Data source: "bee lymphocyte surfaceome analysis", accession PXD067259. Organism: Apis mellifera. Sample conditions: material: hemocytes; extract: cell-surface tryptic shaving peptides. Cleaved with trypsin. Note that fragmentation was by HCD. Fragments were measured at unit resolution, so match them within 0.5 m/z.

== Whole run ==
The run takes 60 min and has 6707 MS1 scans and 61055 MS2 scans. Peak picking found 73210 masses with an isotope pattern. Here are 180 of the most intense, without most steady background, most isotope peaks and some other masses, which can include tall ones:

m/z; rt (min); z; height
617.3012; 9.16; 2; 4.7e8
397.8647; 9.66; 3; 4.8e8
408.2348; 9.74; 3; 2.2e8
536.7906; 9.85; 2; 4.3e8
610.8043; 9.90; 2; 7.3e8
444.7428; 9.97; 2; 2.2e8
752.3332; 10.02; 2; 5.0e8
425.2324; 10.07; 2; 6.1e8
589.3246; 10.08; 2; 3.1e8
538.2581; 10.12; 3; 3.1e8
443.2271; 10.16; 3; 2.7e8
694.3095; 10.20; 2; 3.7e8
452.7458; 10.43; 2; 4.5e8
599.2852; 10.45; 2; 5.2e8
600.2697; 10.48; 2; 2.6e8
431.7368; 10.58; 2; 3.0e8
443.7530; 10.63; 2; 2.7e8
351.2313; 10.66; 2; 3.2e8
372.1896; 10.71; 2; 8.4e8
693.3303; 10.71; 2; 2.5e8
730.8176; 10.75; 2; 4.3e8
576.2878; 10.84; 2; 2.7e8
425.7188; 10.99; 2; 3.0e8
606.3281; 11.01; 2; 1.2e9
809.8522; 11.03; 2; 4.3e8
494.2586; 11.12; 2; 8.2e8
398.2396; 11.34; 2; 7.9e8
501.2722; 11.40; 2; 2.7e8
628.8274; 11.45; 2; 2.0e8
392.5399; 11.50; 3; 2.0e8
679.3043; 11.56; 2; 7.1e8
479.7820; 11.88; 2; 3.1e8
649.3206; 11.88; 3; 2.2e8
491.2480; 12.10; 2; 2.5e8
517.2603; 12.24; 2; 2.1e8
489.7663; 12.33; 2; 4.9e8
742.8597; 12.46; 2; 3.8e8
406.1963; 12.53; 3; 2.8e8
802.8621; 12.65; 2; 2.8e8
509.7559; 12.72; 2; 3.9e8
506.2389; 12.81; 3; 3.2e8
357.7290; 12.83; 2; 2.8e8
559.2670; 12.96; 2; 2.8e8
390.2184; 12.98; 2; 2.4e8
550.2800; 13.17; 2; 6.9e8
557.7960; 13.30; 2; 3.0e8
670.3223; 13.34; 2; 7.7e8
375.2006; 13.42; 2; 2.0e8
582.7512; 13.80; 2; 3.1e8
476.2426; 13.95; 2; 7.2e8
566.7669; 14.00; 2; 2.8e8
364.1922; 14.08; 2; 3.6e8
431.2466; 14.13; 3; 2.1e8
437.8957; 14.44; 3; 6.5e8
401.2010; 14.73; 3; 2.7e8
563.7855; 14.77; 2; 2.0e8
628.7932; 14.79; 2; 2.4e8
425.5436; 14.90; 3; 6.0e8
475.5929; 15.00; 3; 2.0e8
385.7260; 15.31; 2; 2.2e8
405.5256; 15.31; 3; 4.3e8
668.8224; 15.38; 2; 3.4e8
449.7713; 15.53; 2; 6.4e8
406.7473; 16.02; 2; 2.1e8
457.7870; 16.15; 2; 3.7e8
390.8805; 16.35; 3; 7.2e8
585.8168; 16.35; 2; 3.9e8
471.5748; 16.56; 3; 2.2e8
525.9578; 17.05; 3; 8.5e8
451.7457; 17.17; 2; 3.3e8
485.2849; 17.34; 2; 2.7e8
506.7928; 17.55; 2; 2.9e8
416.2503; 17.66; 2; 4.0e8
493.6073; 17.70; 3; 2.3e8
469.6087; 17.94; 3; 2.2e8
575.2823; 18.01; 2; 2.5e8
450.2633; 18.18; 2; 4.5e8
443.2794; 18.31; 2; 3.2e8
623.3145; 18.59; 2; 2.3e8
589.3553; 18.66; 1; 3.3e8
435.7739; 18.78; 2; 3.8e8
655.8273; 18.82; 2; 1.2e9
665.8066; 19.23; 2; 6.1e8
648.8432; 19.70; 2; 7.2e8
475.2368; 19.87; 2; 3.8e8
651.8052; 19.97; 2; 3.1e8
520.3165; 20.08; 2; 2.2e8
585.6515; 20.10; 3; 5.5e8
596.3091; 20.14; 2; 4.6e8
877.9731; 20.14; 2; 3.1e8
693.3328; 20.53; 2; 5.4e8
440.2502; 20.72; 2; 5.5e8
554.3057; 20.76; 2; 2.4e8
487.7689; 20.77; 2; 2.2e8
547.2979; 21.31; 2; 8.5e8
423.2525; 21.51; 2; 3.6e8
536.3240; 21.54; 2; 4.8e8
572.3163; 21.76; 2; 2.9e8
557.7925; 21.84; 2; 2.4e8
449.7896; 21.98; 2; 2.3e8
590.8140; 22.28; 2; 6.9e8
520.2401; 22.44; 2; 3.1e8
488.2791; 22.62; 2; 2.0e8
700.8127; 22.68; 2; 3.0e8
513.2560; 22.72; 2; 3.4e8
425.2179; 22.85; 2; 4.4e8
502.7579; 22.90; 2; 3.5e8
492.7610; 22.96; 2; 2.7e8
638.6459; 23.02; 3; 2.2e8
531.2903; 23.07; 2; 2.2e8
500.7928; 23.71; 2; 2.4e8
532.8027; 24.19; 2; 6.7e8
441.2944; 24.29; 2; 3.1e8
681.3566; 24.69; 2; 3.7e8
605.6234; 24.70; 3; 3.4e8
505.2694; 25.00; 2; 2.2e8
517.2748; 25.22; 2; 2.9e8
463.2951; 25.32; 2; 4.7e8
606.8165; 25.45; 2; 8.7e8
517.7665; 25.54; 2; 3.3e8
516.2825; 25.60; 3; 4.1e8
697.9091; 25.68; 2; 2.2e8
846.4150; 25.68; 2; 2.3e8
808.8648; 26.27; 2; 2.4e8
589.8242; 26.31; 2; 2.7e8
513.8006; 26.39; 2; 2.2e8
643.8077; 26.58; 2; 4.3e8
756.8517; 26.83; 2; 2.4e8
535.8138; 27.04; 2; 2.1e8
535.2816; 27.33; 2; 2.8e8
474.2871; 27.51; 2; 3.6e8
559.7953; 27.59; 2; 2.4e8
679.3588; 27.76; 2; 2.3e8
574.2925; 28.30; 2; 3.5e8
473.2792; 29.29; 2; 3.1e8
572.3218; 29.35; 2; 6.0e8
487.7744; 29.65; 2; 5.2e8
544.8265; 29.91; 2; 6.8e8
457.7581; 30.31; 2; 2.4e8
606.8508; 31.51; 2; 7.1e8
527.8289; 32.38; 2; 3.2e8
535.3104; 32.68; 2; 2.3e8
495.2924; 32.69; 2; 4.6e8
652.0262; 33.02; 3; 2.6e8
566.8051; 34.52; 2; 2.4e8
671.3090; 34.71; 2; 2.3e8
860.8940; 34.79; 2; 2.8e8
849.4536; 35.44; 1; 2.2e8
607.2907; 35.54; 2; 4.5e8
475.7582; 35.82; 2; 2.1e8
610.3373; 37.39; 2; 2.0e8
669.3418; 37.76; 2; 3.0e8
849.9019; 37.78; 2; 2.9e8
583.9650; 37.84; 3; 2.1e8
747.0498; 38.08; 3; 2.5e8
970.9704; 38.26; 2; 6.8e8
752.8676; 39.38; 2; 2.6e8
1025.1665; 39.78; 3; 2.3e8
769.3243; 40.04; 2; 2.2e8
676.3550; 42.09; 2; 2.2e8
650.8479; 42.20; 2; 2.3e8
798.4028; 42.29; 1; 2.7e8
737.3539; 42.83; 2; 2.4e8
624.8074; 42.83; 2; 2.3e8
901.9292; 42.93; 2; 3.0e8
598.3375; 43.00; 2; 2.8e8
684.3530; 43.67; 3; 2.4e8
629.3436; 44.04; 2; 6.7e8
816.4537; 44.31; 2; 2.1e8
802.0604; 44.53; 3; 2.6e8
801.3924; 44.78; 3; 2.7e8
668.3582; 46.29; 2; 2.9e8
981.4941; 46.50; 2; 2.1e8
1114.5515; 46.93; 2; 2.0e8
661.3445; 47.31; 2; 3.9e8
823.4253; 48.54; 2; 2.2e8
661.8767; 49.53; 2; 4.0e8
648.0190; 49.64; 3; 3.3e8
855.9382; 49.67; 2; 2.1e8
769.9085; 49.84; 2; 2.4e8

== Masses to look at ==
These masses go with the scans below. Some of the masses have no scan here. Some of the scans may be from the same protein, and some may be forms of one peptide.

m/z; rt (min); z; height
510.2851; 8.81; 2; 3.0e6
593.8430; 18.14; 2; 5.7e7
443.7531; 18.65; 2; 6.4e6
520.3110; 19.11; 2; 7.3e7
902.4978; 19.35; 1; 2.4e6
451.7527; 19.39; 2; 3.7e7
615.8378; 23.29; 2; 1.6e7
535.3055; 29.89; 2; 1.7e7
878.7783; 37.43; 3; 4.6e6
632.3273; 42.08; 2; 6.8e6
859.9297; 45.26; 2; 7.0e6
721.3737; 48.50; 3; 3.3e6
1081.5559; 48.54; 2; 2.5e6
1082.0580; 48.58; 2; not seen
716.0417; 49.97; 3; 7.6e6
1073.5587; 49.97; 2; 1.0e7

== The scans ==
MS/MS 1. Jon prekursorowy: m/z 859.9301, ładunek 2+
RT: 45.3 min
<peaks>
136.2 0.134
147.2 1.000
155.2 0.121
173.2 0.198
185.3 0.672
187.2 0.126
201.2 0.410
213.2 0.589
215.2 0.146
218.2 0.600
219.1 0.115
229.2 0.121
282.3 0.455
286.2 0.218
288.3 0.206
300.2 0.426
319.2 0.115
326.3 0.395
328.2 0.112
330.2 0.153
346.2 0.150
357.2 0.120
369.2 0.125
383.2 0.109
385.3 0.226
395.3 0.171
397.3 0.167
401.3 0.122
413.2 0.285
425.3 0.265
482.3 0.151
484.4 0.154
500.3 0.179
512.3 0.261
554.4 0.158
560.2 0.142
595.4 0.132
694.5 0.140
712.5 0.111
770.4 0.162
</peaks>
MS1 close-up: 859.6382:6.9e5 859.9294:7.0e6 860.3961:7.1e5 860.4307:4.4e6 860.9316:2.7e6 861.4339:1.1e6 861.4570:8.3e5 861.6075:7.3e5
Proposed peptide: VISISPDLVETDMTAQ (confidence 0.99)
Explained peaks:
m/z 147.2: y1
m/z 185.3: a2
m/z 218.2: y2
m/z 213.2: b2
m/z 282.3: b3-H2O
m/z 300.2: b3
m/z 201.2: y2-NH3
m/z 413.2: b4
m/z 385.3: a4
m/z 500.3: b5
m/z 395.3: b4-H2O
m/z 482.3: b5-H2O
m/z 694.5: b7-H2O
m/z 319.2: y3
m/z 712.5: b7

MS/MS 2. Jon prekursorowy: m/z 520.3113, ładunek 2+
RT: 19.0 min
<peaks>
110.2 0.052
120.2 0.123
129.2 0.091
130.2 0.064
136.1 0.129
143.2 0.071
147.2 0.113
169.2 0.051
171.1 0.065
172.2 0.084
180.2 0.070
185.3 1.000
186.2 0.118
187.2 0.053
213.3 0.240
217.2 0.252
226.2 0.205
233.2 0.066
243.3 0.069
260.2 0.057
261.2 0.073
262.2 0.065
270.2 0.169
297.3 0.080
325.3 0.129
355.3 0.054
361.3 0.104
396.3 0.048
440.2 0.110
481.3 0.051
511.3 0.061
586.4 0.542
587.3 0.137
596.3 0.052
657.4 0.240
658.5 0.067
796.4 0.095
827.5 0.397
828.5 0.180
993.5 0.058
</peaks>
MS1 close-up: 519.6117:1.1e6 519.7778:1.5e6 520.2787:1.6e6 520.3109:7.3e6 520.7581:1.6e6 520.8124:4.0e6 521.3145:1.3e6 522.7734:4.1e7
Proposed peptide: VIGIAPQVDK (confidence 0.99)
Explained peaks:
m/z 185.3: a2
m/z 586.4: y5
m/z 827.5: y8
m/z 213.3: b2
m/z 657.4: y6
m/z 828.5: y8 13C
m/z 270.2: b3
m/z 587.3: y5 13C
m/z 147.2: y1
m/z 361.3: y3
m/z 129.2: y1-H2O
m/z 658.5: y6 13C
m/z 262.2: y2
m/z 511.3: prec-H2O++
m/z 355.3: a4

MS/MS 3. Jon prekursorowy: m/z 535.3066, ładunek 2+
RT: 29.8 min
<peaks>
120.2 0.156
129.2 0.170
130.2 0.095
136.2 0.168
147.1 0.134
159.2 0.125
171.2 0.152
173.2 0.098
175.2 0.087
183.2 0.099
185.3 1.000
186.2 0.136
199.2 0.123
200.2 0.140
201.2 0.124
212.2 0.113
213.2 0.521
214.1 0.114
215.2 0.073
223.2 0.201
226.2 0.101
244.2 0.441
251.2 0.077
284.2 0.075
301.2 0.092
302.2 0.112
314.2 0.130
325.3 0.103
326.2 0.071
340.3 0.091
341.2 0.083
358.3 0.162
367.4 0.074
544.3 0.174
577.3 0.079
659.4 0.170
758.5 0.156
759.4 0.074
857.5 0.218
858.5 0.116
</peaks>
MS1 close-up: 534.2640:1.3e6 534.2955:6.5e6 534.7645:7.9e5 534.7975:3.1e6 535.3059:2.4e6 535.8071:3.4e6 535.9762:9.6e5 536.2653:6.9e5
Proposed peptide: VIVVDWNPK (confidence 0.99)
Explained peaks:
m/z 185.3: a2
m/z 213.2: b2
m/z 244.2: y2
m/z 857.5: y7
m/z 544.3: y4
m/z 129.2: y1-H2O
m/z 659.4: y5
m/z 358.3: y3
m/z 758.5: y6
m/z 147.1: y1
m/z 159.2: immonium W
m/z 858.5: y7 13C
m/z 226.2: y2-H2O
m/z 340.3: y3-H2O
m/z 284.2: a3
m/z 759.4: y6 13C

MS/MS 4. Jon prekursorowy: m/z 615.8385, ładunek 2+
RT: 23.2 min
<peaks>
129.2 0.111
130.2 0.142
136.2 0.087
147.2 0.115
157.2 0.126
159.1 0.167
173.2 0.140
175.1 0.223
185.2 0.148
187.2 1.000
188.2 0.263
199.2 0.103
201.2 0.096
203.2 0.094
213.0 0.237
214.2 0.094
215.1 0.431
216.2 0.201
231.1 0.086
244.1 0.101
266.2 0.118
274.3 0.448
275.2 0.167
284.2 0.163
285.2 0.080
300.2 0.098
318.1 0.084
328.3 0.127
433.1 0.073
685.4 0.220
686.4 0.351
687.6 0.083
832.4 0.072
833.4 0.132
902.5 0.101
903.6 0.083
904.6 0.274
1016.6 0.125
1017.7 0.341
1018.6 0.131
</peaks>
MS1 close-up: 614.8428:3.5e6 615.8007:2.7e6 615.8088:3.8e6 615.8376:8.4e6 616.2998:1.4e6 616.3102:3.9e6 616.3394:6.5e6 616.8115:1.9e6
Proposed peptide: TILATNVEDVR (confidence 0.99)
Explained peaks:
m/z 187.2: a2
m/z 274.3: y2
m/z 215.1: b2
m/z 175.1: y1
m/z 685.4: a7
m/z 328.3: b3
m/z 157.2: y1-H2O
m/z 1016.6: y9
m/z 300.2: a3 or y5-H2O++
m/z 832.4: y7

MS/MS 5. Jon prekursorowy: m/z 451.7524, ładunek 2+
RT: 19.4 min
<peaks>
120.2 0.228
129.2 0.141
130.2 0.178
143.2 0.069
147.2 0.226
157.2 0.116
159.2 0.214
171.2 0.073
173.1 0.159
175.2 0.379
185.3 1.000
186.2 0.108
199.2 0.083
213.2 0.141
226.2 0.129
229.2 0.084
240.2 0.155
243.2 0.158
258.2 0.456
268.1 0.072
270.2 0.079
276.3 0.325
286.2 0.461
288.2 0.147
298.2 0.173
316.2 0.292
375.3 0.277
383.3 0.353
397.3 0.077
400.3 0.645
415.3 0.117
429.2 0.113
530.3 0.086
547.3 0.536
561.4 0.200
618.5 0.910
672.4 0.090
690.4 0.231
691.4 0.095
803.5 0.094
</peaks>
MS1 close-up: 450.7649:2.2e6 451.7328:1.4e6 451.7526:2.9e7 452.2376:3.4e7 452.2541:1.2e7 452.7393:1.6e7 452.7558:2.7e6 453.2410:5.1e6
Proposed peptide: VIEWVEK (confidence 0.99)
Explained peaks:
m/z 185.3: a2
m/z 258.2: y2-H2O
m/z 276.3: y2
m/z 375.3: y3
m/z 690.4: y5
m/z 147.2: y1
m/z 159.2: immonium W
m/z 561.4: y4
m/z 130.2: y1-NH3
m/z 213.2: b2
m/z 129.2: y1-H2O
m/z 691.4: y5 13C
m/z 803.5: y6
m/z 672.4: y5-H2O

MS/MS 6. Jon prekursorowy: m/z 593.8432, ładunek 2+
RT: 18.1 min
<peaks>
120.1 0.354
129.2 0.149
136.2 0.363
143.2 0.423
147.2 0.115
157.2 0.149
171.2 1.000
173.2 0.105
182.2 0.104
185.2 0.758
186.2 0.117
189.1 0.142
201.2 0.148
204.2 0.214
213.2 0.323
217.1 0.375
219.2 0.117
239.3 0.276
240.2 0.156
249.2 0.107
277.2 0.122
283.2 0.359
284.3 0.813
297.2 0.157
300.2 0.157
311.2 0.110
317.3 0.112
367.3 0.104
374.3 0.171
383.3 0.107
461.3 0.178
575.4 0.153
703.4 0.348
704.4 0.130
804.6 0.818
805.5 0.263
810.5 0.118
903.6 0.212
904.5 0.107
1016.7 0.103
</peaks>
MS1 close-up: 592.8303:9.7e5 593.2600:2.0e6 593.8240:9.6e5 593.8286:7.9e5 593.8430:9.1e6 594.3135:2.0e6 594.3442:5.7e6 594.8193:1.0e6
Proposed peptide: VALVTGANSGIGK (confidence 0.99)
Explained peaks:
m/z 171.2: b2
m/z 804.6: y9
m/z 284.3: b3
m/z 143.2: a2
m/z 703.4: y8
m/z 805.5: y9 13C
m/z 204.2: y2
m/z 903.6: y10
m/z 461.3: y5
m/z 374.3: y4
m/z 300.2: y3-NH3
m/z 575.4: y6
m/z 129.2: y1-H2O
m/z 704.4: y8 13C
m/z 147.2: y1
m/z 317.3: y3
m/z 383.3: b4
m/z 904.5: y10 13C
m/z 1016.7: y11

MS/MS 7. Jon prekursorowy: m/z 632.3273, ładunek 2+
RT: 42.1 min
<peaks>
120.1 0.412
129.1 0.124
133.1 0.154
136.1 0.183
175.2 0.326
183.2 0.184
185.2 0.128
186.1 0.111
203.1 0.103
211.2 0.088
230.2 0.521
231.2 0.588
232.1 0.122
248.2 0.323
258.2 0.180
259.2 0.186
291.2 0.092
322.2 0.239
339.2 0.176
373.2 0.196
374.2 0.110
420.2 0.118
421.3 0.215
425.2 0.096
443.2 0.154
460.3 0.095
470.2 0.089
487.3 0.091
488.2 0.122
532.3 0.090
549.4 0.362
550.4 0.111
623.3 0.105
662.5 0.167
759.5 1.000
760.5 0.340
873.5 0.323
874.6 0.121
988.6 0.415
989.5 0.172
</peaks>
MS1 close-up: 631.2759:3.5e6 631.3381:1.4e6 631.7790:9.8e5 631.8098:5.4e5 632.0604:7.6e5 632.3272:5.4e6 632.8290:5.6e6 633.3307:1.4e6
Proposed peptide: QFDNPLQVFR (confidence 0.99)
Explained peaks:
m/z 759.5: y6
m/z 988.6: y8
m/z 120.1: immonium F
m/z 549.4: y4
m/z 760.5: y6 13C
m/z 175.2: y1
m/z 873.5: y7
m/z 248.2: a2
m/z 322.2: y2
m/z 421.3: y3
m/z 373.2: b3-H2O
m/z 259.2: b2-NH3
m/z 258.2: b2-H2O
m/z 989.5: y8 13C
m/z 662.5: y5
m/z 488.2: b4-NH3
m/z 874.6: y7 13C
m/z 550.4: y4 13C
m/z 623.3: prec-H2O++
m/z 487.3: b4-H2O
m/z 532.3: y4-NH3

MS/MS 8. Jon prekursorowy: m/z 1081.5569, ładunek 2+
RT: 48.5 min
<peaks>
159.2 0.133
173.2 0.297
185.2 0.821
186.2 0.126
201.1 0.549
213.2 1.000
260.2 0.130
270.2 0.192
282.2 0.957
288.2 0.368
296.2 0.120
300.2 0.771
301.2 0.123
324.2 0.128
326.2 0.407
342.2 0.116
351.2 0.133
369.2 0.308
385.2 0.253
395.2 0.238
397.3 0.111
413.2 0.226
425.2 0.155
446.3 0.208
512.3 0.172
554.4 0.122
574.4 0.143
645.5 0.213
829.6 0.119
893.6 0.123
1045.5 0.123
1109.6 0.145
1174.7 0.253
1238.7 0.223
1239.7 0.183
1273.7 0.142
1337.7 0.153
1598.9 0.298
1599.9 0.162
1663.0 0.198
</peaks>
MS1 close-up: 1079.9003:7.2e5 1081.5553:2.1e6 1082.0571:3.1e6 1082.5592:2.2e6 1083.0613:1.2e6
Relative to scan 1, this peptide measures about 443.25 Da heavier. Recurring here: scan 1's b2, b3 and b4.
Proposed peptide: VISISPDLVETDM[+15.9949]TAQWLK (confidence 0.99)
Explained peaks:
m/z 213.2: b2
m/z 282.2: b3-H2O
m/z 185.2: a2
m/z 300.2: b3
m/z 395.2: b4-H2O
m/z 413.2: b4
m/z 1238.7: y10
m/z 645.5: y5
m/z 446.3: y3
m/z 1663.0: y14
m/z 1239.7: y10 13C
m/z 1337.7: y11
m/z 1109.6: y9
m/z 574.4: y4
m/z 159.2: immonium W
m/z 260.2: y2
m/z 893.6: y7

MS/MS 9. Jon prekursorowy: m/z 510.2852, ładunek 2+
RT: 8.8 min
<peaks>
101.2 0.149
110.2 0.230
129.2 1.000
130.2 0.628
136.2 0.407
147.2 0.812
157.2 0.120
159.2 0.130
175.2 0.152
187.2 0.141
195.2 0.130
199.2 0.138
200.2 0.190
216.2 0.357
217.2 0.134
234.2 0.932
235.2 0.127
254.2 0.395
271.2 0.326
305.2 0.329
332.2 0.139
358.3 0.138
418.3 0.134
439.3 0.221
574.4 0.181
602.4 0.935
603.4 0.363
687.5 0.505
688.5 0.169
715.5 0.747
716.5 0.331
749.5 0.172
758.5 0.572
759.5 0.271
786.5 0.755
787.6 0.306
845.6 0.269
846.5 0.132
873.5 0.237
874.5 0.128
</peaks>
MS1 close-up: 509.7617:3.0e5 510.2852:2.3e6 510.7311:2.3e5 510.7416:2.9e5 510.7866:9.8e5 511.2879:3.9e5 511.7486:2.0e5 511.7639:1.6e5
Proposed peptide: NRPAYLASK (confidence 0.99)
Explained peaks:
m/z 129.2: y1-H2O
m/z 602.4: b5
m/z 234.2: y2
m/z 147.2: y1
m/z 786.5: b7
m/z 715.5: b6
m/z 136.2: immonium Y
m/z 254.2: b2-NH3
m/z 603.4: b5 13C
m/z 216.2: y2-H2O
m/z 716.5: b6 13C
m/z 305.2: y3
m/z 271.2: b2
m/z 787.6: b7 13C
m/z 873.5: b8
m/z 439.3: b4
m/z 574.4: a5
m/z 749.5: y7
m/z 358.3: b6++
m/z 418.3: y4
m/z 874.5: b8 13C

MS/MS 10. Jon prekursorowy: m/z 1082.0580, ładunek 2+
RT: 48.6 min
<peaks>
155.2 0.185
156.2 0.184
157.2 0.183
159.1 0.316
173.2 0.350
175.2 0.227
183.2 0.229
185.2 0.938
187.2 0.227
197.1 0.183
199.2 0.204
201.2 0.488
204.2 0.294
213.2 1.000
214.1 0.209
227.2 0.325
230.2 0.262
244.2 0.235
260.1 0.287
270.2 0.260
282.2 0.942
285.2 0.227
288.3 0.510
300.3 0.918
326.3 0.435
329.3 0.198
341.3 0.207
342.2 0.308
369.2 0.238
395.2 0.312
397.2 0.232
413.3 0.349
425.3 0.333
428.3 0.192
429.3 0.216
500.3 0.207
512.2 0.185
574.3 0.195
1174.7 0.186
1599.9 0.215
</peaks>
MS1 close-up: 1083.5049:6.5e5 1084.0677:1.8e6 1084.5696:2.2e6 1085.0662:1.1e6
Proposed peptide: VISISPDLVETDM[+15.9949]TAQWLK at M+1 (confidence 0.90)
Explained peaks:
m/z 213.2: b2
m/z 282.2: b3-H2O
m/z 185.2: a2
m/z 300.3: b3
m/z 413.3: b4
m/z 159.1: immonium W
m/z 395.2: b4-H2O
m/z 260.1: y2
m/z 429.3: y3-NH3
m/z 500.3: b5
m/z 574.3: y4
m/z 428.3: y3-H2O

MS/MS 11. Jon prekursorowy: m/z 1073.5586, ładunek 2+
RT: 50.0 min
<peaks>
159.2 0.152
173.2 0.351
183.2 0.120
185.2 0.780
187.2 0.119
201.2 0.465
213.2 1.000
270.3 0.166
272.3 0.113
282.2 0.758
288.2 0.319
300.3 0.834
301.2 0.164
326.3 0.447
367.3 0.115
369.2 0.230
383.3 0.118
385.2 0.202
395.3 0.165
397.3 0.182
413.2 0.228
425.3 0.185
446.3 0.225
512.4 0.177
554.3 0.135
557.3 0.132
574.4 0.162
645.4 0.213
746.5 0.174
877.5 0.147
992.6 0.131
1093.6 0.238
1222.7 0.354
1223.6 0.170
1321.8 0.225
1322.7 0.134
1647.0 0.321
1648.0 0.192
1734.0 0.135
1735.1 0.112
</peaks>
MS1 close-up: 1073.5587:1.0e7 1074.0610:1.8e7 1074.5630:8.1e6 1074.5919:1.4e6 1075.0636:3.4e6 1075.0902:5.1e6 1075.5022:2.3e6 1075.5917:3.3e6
Compared with scan 8, this peptide measures about 16.00 Da lighter. The peaks in common include scan 8's b2, b3, b4, y3, y4 and y5. Moved by the same mass: that scan's y7 to 877.5, y9 to 1093.6, y10 to 1222.7, y11 to 1321.8, y14 to 1647.0.
Proposed peptide: VISISPDLVETDMTAQWLK (confidence 0.99)
Explained peaks:
m/z 213.2: b2
m/z 300.3: b3
m/z 185.2: a2
m/z 282.2: b3-H2O
m/z 1222.7: y10
m/z 1647.0: y14
m/z 1093.6: y9
m/z 413.2: b4
m/z 1321.8: y11
m/z 446.3: y3
m/z 645.4: y5
m/z 385.2: a4
m/z 1648.0: y14 13C
m/z 746.5: y6
m/z 1223.6: y10 13C
m/z 395.3: b4-H2O
m/z 574.4: y4
m/z 159.2: immonium W
m/z 877.5: y7
m/z 1734.0: y15
m/z 1322.7: y11 13C
m/z 557.3: y4-NH3
m/z 992.6: y8
m/z 272.3: a3
m/z 1735.1: y15 13C

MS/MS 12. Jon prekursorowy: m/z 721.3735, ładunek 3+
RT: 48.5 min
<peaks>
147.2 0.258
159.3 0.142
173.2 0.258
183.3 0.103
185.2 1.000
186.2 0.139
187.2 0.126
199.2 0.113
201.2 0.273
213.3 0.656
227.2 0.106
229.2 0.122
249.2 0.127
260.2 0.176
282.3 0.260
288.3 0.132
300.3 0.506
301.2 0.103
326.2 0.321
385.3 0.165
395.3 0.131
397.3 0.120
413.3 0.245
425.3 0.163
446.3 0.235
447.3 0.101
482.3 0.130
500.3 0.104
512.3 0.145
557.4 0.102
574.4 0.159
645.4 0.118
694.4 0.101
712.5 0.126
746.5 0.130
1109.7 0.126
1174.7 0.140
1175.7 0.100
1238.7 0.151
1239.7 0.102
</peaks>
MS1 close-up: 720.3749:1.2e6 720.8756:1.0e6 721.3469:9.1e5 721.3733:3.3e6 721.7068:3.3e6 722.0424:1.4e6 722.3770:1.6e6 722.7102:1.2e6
The same neutral mass as scan 8, at another charge and at about the same time. The peaks in common include that scan's b3, b4, y2, y3, y4, y5, y9 and y10.
Proposed peptide: VISISPDLVETDM[+15.9949]TAQWLK (confidence 0.99)
Explained peaks:
m/z 185.2: a2
m/z 213.3: b2
m/z 300.3: b3
m/z 282.3: b3-H2O
m/z 147.2: y1
m/z 413.3: b4
m/z 446.3: y3
m/z 260.2: y2
m/z 574.4: y4
m/z 1238.7: y10
m/z 159.3: immonium W
m/z 395.3: b4-H2O
m/z 746.5: y6
m/z 482.3: b5-H2O
m/z 712.5: b7
m/z 1109.7: y9
m/z 645.4: y5
m/z 500.3: b5
m/z 1239.7: y10 13C
m/z 557.4: y4-NH3
m/z 694.4: b7-H2O

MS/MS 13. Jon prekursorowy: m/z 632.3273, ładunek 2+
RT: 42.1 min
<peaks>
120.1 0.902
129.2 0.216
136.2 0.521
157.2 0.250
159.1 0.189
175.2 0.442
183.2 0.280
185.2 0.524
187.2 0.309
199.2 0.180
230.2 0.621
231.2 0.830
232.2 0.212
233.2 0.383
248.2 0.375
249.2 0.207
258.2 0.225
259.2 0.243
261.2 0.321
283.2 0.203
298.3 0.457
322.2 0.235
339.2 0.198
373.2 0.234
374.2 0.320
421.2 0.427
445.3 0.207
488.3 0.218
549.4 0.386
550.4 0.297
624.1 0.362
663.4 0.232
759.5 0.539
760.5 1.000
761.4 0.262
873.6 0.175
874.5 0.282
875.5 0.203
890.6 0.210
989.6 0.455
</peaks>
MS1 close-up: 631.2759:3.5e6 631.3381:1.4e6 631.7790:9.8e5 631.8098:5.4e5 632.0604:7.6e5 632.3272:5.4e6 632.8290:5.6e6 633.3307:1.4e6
The same precursor as scan 7 and at about the same time. Shared peaks include that scan's y1, y2, y3, y4, y6 and y7.
Proposed peptide: QFDNPLQVFR (confidence 0.99)
Explained peaks:
m/z 120.1: immonium F
m/z 759.5: y6
m/z 175.2: y1
m/z 421.2: y3
m/z 549.4: y4
m/z 248.2: a2
m/z 374.2: b3-NH3
m/z 157.2: y1-H2O
m/z 259.2: b2-NH3
m/z 322.2: y2
m/z 373.2: b3-H2O
m/z 258.2: b2-H2O
m/z 488.3: b4-NH3
m/z 873.6: y7

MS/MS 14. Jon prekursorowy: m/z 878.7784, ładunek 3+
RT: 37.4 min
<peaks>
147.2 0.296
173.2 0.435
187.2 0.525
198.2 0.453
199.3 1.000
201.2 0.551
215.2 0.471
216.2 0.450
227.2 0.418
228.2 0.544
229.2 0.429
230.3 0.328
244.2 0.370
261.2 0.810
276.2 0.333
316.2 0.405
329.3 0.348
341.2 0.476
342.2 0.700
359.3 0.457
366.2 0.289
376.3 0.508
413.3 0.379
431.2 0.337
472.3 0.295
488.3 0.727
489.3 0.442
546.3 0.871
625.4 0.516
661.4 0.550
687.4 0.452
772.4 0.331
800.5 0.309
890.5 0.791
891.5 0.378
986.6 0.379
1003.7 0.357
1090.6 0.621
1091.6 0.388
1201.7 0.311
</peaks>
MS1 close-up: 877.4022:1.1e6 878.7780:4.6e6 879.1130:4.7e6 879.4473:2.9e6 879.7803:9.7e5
Proposed peptide: ITGSLTNIQSSGGTVQSLTQDGLDNK (confidence 0.99)
Explained peaks:
m/z 546.3: y5
m/z 261.2: y2
m/z 890.5: y8
m/z 1090.6: y10
m/z 661.4: y6
m/z 187.2: a2
m/z 376.3: y3
m/z 341.2: b4-H2O
m/z 215.2: b2
m/z 359.3: b4
m/z 687.4: b7
m/z 489.3: y4
m/z 1091.6: y10 13C
m/z 891.5: y8 13C
m/z 244.2: a3
m/z 1003.7: y9
m/z 800.5: b8
m/z 147.2: y1
m/z 472.3: b5

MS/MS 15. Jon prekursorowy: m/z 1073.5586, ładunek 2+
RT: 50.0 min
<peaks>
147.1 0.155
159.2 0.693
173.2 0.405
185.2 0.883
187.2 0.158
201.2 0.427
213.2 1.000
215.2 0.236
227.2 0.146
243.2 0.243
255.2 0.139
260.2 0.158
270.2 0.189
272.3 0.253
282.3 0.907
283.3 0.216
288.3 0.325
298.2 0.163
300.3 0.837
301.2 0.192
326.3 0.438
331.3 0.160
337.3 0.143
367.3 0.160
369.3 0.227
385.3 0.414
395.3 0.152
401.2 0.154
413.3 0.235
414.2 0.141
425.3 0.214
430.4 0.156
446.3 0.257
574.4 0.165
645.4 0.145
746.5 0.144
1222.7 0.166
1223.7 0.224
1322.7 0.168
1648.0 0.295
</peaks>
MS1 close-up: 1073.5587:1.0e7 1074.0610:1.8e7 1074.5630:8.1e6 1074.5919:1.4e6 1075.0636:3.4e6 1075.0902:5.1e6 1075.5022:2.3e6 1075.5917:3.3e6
The same precursor as scan 11 and at about the same time. Shared peaks include scan 11's b2, b3, b4, y3, y4, y5, y6 and y10.
Proposed peptide: VISISPDLVETDMTAQWLK (confidence 0.99)
Explained peaks:
m/z 213.2: b2
m/z 282.3: b3-H2O
m/z 185.2: a2
m/z 300.3: b3
m/z 159.2: immonium W
m/z 385.3: a4
m/z 446.3: y3
m/z 272.3: a3
m/z 243.2: y2-NH3
m/z 413.3: b4
m/z 1222.7: y10
m/z 574.4: y4
m/z 260.2: y2
m/z 147.1: y1
m/z 395.3: b4-H2O
m/z 645.4: y5
m/z 746.5: y6

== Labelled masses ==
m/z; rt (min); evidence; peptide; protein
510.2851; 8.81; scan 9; NRPAYLASK; Short-chain dehydrogenase/reductase isoform X1 (A0A7M7MU86)
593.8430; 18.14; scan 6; VALVTGANSGIGK; Short-chain dehydrogenase/reductase isoform X1 (A0A7M7MU86)
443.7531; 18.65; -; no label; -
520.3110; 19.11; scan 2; VIGIAPQVDK; Short-chain dehydrogenase/reductase isoform X1 (A0A7M7MU86)
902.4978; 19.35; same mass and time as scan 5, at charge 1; VIEWVEK; Short-chain dehydrogenase/reductase isoform X1 (A0A7M7MU86)
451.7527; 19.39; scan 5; VIEWVEK; Short-chain dehydrogenase/reductase isoform X1 (A0A7M7MU86)
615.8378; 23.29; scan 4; TILATNVEDVR; Mitochondrial import inner membrane translocase subunit TIM50 (A0A7M7R525)
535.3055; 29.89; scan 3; VIVVDWNPK; Mitochondrial import inner membrane translocase subunit TIM50 (A0A7M7R525)
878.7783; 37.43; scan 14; ITGSLTNIQSSGGTVQSLTQDGLDNK; Mitochondrial import inner membrane translocase subunit TIM50 (A0A7M7R525)
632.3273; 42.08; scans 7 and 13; QFDNPLQVFR; Mitochondrial import inner membrane translocase subunit TIM50 (A0A7M7R525)
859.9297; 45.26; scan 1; VISISPDLVETDMTAQ; Short-chain dehydrogenase/reductase isoform X1 (A0A7M7MU86)
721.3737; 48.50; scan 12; VISISPDLVETDM[+15.9949]TAQWLK; Short-chain dehydrogenase/reductase isoform X1 (A0A7M7MU86)
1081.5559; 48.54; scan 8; VISISPDLVETDM[+15.9949]TAQWLK; Short-chain dehydrogenase/reductase isoform X1 (A0A7M7MU86)
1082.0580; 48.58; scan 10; VISISPDLVETDM[+15.9949]TAQWLK at M+1; Short-chain dehydrogenase/reductase isoform X1 (A0A7M7MU86)
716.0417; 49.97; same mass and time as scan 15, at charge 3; VISISPDLVETDMTAQWLK; Short-chain dehydrogenase/reductase isoform X1 (A0A7M7MU86)
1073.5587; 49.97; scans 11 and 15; VISISPDLVETDMTAQWLK; Short-chain dehydrogenase/reductase isoform X1 (A0A7M7MU86)

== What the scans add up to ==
- Scans 1, 2, 5, 6, 8, 9, 10, 11, 12 and 15: 6 peptides of Short-chain dehydrogenase/reductase isoform X1 (406147, A0A7M7MU86). These scans cover residues 741-753, 766-775, 806-812, 889-897 and 920-938 of its 978 residues.
- Scans 3, 4, 7, 13 and 14: 4 peptides of Mitochondrial import inner membrane translocase subunit TIM50 (408569, A0A7M7R525). These scans cover residues 53-78, 282-290, 323-333 and 341-350 of its 387 residues.